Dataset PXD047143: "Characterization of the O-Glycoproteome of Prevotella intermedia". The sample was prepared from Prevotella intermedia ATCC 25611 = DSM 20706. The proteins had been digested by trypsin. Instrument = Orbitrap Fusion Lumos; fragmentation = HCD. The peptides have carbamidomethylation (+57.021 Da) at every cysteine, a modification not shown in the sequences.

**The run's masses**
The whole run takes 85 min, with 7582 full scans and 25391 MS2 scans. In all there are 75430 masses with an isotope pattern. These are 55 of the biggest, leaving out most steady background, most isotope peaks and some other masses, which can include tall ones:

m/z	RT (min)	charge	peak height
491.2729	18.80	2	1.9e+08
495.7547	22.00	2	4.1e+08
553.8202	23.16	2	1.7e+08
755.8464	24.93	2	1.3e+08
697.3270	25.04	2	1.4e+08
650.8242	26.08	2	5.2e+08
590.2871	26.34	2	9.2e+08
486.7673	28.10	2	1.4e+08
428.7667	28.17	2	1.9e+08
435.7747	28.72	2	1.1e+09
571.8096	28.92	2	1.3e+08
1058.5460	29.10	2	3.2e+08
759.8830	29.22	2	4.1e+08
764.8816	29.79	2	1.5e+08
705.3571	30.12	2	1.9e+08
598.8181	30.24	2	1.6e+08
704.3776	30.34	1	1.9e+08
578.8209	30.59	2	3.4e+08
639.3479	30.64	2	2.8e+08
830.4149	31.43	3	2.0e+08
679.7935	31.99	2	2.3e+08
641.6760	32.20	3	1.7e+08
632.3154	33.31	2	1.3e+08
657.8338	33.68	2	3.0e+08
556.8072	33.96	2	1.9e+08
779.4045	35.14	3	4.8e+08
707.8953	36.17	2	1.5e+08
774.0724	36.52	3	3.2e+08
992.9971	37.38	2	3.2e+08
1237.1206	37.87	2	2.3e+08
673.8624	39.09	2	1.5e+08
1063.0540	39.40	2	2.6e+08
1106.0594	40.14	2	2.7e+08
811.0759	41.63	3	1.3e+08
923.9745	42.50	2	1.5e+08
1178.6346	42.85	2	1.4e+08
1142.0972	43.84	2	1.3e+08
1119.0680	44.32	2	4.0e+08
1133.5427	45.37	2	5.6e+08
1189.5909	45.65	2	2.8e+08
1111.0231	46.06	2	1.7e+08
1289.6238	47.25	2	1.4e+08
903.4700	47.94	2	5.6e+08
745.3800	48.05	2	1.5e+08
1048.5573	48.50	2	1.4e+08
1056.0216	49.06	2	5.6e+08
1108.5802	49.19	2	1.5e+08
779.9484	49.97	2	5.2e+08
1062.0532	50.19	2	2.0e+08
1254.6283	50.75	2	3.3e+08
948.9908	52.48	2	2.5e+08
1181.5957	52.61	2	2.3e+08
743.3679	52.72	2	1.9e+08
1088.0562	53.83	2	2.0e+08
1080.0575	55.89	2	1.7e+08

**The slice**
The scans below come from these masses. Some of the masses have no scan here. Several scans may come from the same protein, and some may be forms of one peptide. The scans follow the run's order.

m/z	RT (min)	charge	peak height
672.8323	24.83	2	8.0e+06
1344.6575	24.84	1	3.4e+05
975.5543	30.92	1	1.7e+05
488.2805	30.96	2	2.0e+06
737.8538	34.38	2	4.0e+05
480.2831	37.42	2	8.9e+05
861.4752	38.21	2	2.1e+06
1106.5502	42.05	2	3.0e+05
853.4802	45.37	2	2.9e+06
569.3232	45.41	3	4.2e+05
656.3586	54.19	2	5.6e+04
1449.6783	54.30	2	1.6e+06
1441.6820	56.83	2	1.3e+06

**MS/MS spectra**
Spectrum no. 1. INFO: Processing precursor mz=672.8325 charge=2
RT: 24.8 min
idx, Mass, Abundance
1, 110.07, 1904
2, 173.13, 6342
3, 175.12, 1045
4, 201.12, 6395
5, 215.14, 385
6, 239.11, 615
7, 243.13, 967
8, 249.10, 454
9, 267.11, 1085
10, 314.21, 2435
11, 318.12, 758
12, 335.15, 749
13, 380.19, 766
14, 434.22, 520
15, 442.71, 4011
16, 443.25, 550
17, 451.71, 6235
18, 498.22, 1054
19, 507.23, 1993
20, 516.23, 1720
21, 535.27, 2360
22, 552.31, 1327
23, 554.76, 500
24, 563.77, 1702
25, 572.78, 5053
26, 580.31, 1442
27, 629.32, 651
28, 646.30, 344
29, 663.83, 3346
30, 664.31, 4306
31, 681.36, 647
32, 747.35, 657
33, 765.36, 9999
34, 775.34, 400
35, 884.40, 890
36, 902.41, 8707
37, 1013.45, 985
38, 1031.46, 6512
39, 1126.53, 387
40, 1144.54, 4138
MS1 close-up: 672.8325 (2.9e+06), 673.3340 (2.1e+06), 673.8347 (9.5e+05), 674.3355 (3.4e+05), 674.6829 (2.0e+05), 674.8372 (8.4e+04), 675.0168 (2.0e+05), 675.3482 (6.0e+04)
Proposed peptide: SILEHTETVCR (very high)
Marked peaks: 110.07: immonium H, 173.13: a2, 175.12: y1, 201.12: b2, 215.14: LE-CO internal, 239.11: HT internal, 243.13: LE internal, 249.10: EH-H2O internal, 267.11: EH internal, 314.21: b3, 318.12: y2-NH3, 335.15: y2, 380.19: LEH internal, 434.22: y3, 442.71: y7-H2O^2, 443.25: b4, 451.71: y7^2, 507.23: y8-H2O^2, 516.23: y8^2, 535.27: y4, 552.31: a5, 563.77: y9-H2O^2, 572.78: y9^2, 580.31: b5, 629.32: y10^2, 646.30: y5-H2O, 663.83: precursor-H2O^2, 664.31: y5, 681.36: b6, 747.35: y6-H2O, 765.36: y6, 884.40: y7-H2O, 902.41: y7, 1013.45: y8-H2O, 1031.46: y8, 1126.53: y9-H2O, 1144.54: y9

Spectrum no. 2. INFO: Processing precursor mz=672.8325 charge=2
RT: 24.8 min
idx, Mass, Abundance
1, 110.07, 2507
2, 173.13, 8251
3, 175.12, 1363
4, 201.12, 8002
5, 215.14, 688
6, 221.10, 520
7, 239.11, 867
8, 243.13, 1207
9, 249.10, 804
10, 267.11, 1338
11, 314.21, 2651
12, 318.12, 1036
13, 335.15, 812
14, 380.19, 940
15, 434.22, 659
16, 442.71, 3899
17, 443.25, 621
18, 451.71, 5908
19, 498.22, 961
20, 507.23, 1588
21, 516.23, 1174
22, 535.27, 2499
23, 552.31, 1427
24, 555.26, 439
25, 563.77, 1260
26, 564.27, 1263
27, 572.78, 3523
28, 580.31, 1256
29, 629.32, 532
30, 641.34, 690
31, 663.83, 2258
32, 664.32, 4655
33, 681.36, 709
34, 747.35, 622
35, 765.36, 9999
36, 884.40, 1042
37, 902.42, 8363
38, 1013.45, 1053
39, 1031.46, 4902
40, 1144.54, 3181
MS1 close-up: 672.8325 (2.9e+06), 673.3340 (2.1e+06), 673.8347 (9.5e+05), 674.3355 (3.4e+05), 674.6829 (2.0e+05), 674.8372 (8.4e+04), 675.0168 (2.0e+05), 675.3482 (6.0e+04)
Same precursor as scan 1 and at about the same time. The peaks in common include that scan's y6, y7, y7^2, y8, y8^2, y9, y9^2 and y10^2.
Proposed peptide: SILEHTETVCR (very high)
Marked peaks: 110.07: immonium H, 173.13: a2, 175.12: y1, 201.12: b2, 215.14: LE-CO internal, 221.10: HT-H2O internal, 239.11: HT internal, 243.13: LE internal, 249.10: EH-H2O internal, 267.11: EH internal, 314.21: b3, 318.12: y2-NH3, 335.15: y2, 380.19: LEH internal, 434.22: y3, 442.71: y7-H2O^2, 443.25: b4, 451.71: y7^2, 507.23: y8-H2O^2, 516.23: y8^2, 535.27: y4, 552.31: a5, 563.77: y9-H2O^2, 564.27: y9-H2O^2 iso1, 572.78: y9^2, 580.31: b5, 629.32: y10^2, 663.83: precursor-H2O^2, 681.36: b6, 747.35: y6-H2O, 765.36: y6, 884.40: y7-H2O, 902.42: y7, 1013.45: y8-H2O, 1031.46: y8, 1144.54: y9

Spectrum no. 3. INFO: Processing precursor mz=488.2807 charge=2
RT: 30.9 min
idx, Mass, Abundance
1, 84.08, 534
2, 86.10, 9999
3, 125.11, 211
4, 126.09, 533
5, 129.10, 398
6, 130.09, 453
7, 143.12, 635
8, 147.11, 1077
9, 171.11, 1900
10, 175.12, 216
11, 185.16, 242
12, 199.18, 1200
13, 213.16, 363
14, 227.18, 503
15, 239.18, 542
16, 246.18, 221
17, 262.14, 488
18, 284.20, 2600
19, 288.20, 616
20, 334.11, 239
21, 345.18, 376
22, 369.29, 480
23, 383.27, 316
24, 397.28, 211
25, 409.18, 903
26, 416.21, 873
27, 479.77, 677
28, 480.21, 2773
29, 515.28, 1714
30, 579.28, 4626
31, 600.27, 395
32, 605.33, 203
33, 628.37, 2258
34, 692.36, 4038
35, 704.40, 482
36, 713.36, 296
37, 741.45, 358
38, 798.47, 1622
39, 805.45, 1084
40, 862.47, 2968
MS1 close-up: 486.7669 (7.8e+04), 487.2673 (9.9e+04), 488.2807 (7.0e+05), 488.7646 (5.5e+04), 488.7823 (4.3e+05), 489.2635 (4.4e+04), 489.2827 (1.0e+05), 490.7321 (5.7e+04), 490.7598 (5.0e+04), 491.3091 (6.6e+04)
Proposed peptide: IGIIVAM(ox)DK (very high)
Marked peaks: 84.08: immonium K-NH3, 86.10: immonium L/I, 129.10: y1-H2O, 130.09: y1-NH3, 143.12: a2, 147.11: y1, 171.11: b2, 185.16: IV-CO internal, 199.18: II-CO internal, 213.16: IV internal, 227.18: II internal, 262.14: y2, 284.20: b3, 334.11: AM(ox)D internal, 345.18: y3-CH4SO, 369.29: a4, 383.27: GIIV internal, 397.28: b4, 409.18: y3, 416.21: y4-CH4SO, 479.77: precursor-NH3^2, 480.21: y4, 515.28: y5-CH4SO, 579.28: y5, 628.37: y6-CH4SO, 692.36: y6, 741.45: y7-CH4SO, 798.47: y8-CH4SO, 805.45: y7, 862.47: y8

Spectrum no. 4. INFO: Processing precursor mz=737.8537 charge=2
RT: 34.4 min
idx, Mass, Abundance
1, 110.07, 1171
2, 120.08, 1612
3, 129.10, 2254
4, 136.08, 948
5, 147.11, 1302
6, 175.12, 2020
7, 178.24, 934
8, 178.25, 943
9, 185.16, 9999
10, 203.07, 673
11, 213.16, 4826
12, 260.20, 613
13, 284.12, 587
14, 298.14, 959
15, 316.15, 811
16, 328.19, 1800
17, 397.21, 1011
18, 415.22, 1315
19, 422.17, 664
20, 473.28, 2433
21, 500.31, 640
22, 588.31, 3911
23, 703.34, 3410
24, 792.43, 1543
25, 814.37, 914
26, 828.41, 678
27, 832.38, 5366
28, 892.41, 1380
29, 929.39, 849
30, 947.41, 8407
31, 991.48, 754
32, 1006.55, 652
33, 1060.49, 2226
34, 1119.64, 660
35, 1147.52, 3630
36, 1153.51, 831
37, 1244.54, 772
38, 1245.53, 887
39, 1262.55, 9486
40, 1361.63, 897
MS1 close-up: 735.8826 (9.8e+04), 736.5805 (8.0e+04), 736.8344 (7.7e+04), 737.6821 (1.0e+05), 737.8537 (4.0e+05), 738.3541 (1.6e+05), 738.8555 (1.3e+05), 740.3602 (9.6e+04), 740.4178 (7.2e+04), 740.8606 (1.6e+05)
Proposed peptide: LVDSLDEN(deam)DNLAR (very high)
Marked peaks: 175.12: y1, 185.16: a2, 203.07: DS internal, 213.16: b2, 298.14: DSL-H2O internal, 316.15: DSL internal, 328.19: b3, 397.21: b4-H2O, 415.22: b4, 473.28: y4, 588.31: y5, 703.34: y6, 814.37: y7-H2O, 832.38: y7, 929.39: y8-H2O, 947.41: y8, 1060.49: y9, 1147.52: y10, 1244.54: y11-H2O, 1245.53: y11-NH3, 1262.55: y11, 1361.63: y12

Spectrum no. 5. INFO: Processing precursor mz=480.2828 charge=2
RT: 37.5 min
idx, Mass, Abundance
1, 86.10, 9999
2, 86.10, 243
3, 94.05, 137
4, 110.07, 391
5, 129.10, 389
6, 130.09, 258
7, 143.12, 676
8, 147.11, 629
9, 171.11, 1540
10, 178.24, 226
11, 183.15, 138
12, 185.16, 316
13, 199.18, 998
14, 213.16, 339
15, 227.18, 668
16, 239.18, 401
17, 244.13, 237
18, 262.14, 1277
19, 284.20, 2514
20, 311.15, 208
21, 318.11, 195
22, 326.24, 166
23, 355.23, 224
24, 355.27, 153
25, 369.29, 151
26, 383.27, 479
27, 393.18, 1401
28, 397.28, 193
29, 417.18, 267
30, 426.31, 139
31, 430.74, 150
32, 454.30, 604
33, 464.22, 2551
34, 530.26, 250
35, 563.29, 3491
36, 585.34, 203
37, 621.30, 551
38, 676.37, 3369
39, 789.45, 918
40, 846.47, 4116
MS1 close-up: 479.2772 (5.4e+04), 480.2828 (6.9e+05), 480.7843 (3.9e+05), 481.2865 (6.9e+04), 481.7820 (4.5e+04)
Relative to scan 3, this peptide measures about 16.00 Da lighter. Recurring here: that scan's b2, b3, b4, y1 and y2. Shifted by that mass: scan 3's y3 to 393.18, y4 to 464.22, y5 to 563.29, y6 to 676.37, y7 to 789.45.
Proposed peptide: IGIIVAMDK (very high)
Marked peaks: 86.10: immonium L/I, 129.10: y1-H2O, 130.09: y1-NH3, 143.12: a2, 147.11: y1, 171.11: b2, 185.16: IV-CO internal, 199.18: II-CO internal, 213.16: IV internal, 227.18: II internal, 244.13: y2-H2O, 262.14: y2, 284.20: b3, 318.11: AMD internal, 326.24: IIV internal, 369.29: a4, 383.27: GIIV internal, 393.18: y3, 397.28: b4, 417.18: VAMD internal, 464.22: y4, 563.29: y5, 676.37: y6, 789.45: y7, 846.47: y8

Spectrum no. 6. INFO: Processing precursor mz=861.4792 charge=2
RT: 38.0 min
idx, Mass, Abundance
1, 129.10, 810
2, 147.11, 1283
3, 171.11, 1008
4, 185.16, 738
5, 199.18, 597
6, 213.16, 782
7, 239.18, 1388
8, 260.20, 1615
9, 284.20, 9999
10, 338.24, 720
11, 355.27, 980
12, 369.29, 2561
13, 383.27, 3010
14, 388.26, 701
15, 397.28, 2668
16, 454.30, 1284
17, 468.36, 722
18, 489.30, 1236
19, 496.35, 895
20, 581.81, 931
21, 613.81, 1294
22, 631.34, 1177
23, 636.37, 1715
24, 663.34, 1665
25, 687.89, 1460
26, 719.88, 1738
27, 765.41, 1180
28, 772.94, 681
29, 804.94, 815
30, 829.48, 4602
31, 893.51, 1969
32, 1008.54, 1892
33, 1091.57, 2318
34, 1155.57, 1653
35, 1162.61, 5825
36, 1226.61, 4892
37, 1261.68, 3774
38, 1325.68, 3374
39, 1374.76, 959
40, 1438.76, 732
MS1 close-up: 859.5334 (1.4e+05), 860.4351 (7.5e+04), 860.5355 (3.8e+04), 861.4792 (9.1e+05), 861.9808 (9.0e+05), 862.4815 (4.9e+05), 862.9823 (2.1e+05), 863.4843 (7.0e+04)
Against scan 3, this peptide measures about 746.40 Da heavier. Recurring here: that scan's b2, b3, b4 and y1. Moved by the same mass: that scan's y2 to 1008.54 (y8 here), y3 to 1155.57 (y9 here), y4 to 1226.61 (y10 here), y5 to 1325.68 (y11 here), y6 to 1438.76 (y12 here).
Proposed peptide: IGIIVAM(ox)DKEFTQLK (very high)
Marked peaks: 129.10: y1-H2O, 147.11: y1, 171.11: b2, 185.16: IV-CO internal, 213.16: IV internal, 260.20: y2, 284.20: b3, 369.29: a4, 383.27: GIIV internal, 388.26: y3, 397.28: b4, 468.36: a5, 489.30: y4, 496.35: b5, 581.81: y10-CH4SO^2, 613.81: y10^2, 631.34: y11-CH4SO^2, 636.37: y5, 663.34: y11^2, 687.89: y12-CH4SO^2, 719.88: y12^2, 765.41: y6, 772.94: y14-CH4SO^2, 804.94: y14^2, 829.48: precursor-CH4SO^2, 893.51: y7, 1008.54: y8, 1091.57: y9-CH4SO, 1155.57: y9, 1162.61: y10-CH4SO, 1226.61: y10, 1261.68: y11-CH4SO, 1325.68: y11, 1374.76: y12-CH4SO, 1438.76: y12

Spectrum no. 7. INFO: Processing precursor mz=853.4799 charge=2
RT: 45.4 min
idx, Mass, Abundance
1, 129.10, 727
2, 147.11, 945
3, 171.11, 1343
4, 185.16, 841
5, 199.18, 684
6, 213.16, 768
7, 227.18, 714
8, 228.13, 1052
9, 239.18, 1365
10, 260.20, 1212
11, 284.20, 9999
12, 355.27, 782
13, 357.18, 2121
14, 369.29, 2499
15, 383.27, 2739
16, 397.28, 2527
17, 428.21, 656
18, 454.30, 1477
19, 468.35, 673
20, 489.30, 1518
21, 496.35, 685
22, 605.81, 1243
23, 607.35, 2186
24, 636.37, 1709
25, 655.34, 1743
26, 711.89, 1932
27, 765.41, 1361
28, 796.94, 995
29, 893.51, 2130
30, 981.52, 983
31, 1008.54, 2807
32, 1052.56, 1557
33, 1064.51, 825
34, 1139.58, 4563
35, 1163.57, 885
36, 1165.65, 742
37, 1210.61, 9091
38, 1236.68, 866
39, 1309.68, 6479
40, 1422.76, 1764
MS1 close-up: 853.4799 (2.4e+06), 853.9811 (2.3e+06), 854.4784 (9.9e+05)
Against scan 6, this peptide measures about 16.00 Da lighter. The peaks in common include that scan's b5, y1, y2, y4, y5, y6, y7 and y8. Moved by the same mass, divided by the ion's charge: that scan's y9 to 1139.58, y10 to 1210.61, y10^2 to 605.81, y11 to 1309.68, y11^2 to 655.34.
Proposed peptide: IGIIVAMDKEFTQLK (very high)
Marked peaks: 129.10: y1-H2O, 147.11: y1, 171.11: b2, 185.16: IV-CO internal, 199.18: II-CO internal, 213.16: IV internal, 227.18: II internal, 260.20: y2, 284.20: b3, 369.29: a4, 383.27: GIIV internal, 397.28: b4, 468.35: a5, 489.30: y4, 496.35: b5, 605.81: y10^2, 636.37: y5, 655.34: y11^2, 711.89: y12^2, 765.41: y6, 796.94: y14^2, 893.51: y7, 1008.54: y8, 1139.58: y9, 1210.61: y10, 1309.68: y11, 1422.76: y12

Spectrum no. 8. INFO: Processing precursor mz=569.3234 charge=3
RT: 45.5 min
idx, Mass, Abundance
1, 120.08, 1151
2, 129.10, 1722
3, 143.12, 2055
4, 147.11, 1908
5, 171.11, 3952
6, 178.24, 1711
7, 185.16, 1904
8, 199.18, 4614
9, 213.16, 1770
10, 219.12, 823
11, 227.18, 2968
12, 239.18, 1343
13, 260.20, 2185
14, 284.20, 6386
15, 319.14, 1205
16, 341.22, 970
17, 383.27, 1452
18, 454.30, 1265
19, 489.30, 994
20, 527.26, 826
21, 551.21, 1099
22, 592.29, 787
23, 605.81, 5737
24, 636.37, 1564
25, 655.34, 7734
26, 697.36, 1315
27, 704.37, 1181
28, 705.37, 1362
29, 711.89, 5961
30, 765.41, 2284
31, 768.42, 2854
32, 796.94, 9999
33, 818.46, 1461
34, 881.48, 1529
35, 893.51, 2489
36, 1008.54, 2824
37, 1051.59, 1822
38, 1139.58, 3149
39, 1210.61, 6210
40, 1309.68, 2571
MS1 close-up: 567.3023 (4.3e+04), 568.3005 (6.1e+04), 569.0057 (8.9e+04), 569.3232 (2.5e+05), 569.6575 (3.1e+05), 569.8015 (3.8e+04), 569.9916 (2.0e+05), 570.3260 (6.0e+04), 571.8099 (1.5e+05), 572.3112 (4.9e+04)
The same neutral mass as scan 7, at another charge and at about the same time. The peaks in common include that scan's y8, y9, y10, y10^2, y11, y11^2, y12^2 and y14^2.
Proposed peptide: IGIIVAMDKEFTQLK (very high)
Marked peaks: 120.08: immonium F, 129.10: y1-H2O, 143.12: a2, 147.11: y1, 171.11: b2, 185.16: IV-CO internal, 199.18: II-CO internal, 213.16: IV internal, 227.18: II internal, 260.20: y2, 284.20: b3, 383.27: GIIV internal, 489.30: y4, 605.81: y10^2, 636.37: y5, 655.34: y11^2, 711.89: y12^2, 765.41: y6, 768.42: y13^2, 796.94: y14^2, 893.51: y7, 1008.54: y8, 1139.58: y9, 1210.61: y10, 1309.68: y11

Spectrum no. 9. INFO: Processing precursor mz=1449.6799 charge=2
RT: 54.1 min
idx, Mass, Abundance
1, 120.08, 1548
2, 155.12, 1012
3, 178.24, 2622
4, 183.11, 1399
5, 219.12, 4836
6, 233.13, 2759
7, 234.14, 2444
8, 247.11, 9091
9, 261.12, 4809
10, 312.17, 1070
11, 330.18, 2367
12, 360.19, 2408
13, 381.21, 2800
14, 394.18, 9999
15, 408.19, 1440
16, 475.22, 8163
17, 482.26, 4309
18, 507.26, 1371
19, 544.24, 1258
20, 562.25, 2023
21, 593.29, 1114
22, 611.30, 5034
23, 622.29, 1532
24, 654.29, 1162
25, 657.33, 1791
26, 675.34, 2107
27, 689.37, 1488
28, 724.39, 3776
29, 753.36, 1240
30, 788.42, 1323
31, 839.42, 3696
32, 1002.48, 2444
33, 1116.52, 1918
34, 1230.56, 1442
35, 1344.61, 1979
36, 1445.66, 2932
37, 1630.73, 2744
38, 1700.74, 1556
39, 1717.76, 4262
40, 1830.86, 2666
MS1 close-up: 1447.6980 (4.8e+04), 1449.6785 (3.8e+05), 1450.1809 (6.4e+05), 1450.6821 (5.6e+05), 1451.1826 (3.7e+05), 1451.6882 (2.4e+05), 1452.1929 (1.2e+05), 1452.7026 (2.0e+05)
Proposed peptide: M(ox)VFPYVDSLLSGQTNNNYDIETFSK (very high)
Marked peaks: 120.08: immonium F, 183.11: b2-CH4SO, 219.12: a2, 233.13: PY-CO internal, 234.14: y2, 247.11: b2, 261.12: PY internal, 330.18: b3-CH4SO, 360.19: PYV internal, 381.21: y3, 394.18: b3, 408.19: FPY internal, 475.22: PYVD internal, 482.26: y4, 507.26: VFPY internal, 562.25: PYVDS internal, 593.29: y5-H2O, 611.30: y5, 654.29: b5, 675.34: PYVDSL internal, 689.37: b6-CH4SO, 724.39: y6, 753.36: b6, 839.42: y7, 1002.48: y8, 1116.52: y9, 1230.56: y10, 1344.61: y11, 1445.66: y12, 1630.73: y14, 1700.74: y15-NH3, 1717.76: y15, 1830.86: y16

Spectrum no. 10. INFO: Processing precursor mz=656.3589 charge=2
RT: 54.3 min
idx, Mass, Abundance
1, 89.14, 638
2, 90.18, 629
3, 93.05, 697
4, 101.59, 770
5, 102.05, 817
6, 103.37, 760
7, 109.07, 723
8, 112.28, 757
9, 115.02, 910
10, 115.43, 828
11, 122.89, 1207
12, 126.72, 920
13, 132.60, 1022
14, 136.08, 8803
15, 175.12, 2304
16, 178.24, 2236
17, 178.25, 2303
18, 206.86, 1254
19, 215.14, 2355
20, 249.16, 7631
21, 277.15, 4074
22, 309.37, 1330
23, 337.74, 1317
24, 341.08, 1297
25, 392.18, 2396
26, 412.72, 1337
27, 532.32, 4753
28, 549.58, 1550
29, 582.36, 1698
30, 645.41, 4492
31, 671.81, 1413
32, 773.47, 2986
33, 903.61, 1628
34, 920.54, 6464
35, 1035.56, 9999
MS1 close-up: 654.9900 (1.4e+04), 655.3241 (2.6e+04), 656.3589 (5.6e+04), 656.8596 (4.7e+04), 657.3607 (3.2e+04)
Proposed peptide: YLDFQLPFIR (very high)
Marked peaks: 136.08: immonium Y, 175.12: y1, 249.16: a2, 277.15: b2, 392.18: b3, 532.32: y4, 645.41: y5, 773.47: y6, 920.54: y7, 1035.56: y8

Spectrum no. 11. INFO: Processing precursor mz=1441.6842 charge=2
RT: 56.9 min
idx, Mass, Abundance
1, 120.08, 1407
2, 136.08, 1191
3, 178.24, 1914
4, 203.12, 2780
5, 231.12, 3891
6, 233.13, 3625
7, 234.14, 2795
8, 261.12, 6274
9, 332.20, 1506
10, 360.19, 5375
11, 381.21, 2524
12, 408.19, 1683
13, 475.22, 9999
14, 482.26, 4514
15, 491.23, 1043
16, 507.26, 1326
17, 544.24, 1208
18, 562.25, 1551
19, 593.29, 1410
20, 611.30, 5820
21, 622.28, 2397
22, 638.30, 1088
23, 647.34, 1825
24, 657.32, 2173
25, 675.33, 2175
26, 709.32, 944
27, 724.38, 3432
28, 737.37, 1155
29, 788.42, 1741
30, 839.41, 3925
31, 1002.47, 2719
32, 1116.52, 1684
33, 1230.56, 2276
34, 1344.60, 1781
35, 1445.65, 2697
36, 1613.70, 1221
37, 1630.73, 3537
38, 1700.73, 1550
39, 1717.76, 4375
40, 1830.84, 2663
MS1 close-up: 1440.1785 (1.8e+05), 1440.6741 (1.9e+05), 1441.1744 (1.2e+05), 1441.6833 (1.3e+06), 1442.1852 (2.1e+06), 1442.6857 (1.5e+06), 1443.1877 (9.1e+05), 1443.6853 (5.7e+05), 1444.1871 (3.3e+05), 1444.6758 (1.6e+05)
Against scan 9, this peptide measures about 15.99 Da lighter. Shared peaks include scan 9's y8, y9, y10, y11, y12, y14, y15 and y16. Shifted by that mass: scan 9's b2 to 231.12, b5 to 638.30, b6 to 737.37.
Proposed peptide: MVFPYVDSLLSGQTNNNYDIETFSK (very high)
Marked peaks: 120.08: immonium F, 136.08: immonium Y, 203.12: a2, 231.12: b2, 233.13: PY-CO internal, 234.14: y2, 261.12: PY internal, 360.19: PYV internal, 381.21: y3, 408.19: FPY internal, 475.22: PYVD internal, 482.26: y4, 507.26: VFPY internal, 562.25: PYVDS internal, 593.29: y5-H2O, 611.30: y5, 638.30: b5, 675.33: PYVDSL internal, 724.38: y6, 737.37: b6, 839.41: y7, 1002.47: y8, 1116.52: y9, 1230.56: y10, 1344.60: y11, 1445.65: y12, 1613.70: y14-NH3, 1630.73: y14, 1700.73: y15-NH3, 1717.76: y15, 1830.84: y16

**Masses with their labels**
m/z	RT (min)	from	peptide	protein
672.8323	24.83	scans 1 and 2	SILEHTETVCR	a variant or close relative of adenosylhomocysteine nucleosidase (A0A2D3NB28)
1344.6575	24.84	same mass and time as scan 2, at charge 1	SILEHTETVCR	a variant or close relative of adenosylhomocysteine nucleosidase (A0A2D3NB28)
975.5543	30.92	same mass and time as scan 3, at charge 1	IGIIVAM(ox)DK	adenosylhomocysteine nucleosidase (A0A2D3NB28)
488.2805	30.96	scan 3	IGIIVAM(ox)DK	adenosylhomocysteine nucleosidase (A0A2D3NB28)
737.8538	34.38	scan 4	LVDSLDEN(deam)DNLAR	Helix-turn-helix transcriptional regulator (A0A0S3UGK5)
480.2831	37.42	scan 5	IGIIVAMDK	adenosylhomocysteine nucleosidase (A0A2D3NB28)
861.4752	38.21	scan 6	IGIIVAM(ox)DKEFTQLK	adenosylhomocysteine nucleosidase (A0A2D3NB28)
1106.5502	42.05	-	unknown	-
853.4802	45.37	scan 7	IGIIVAMDKEFTQLK	adenosylhomocysteine nucleosidase (A0A2D3NB28)
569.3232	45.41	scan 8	IGIIVAMDKEFTQLK	adenosylhomocysteine nucleosidase (A0A2D3NB28)
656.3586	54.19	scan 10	YLDFQLPFIR	Helix-turn-helix transcriptional regulator (A0A0S3UGK5)
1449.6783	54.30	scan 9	M(ox)VFPYVDSLLSGQTNNNYDIETFSK	Helix-turn-helix transcriptional regulator (A0A0S3UGK5)
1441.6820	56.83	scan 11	MVFPYVDSLLSGQTNNNYDIETFSK	Helix-turn-helix transcriptional regulator (A0A0S3UGK5)

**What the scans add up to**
- Scans 1, 2, 3, 5, 6, 7 and 8: 3 peptides of adenosylhomocysteine nucleosidase (CTM50_05945, A0A2D3NB28) or of its close relatives.
- Scans 4, 9, 10 and 11: 3 peptides of Helix-turn-helix transcriptional regulator (CLI71_08310, A0A0S3UGK5). These scans cover residues 91-100, 103-115 and 138-162 of its 318 residues.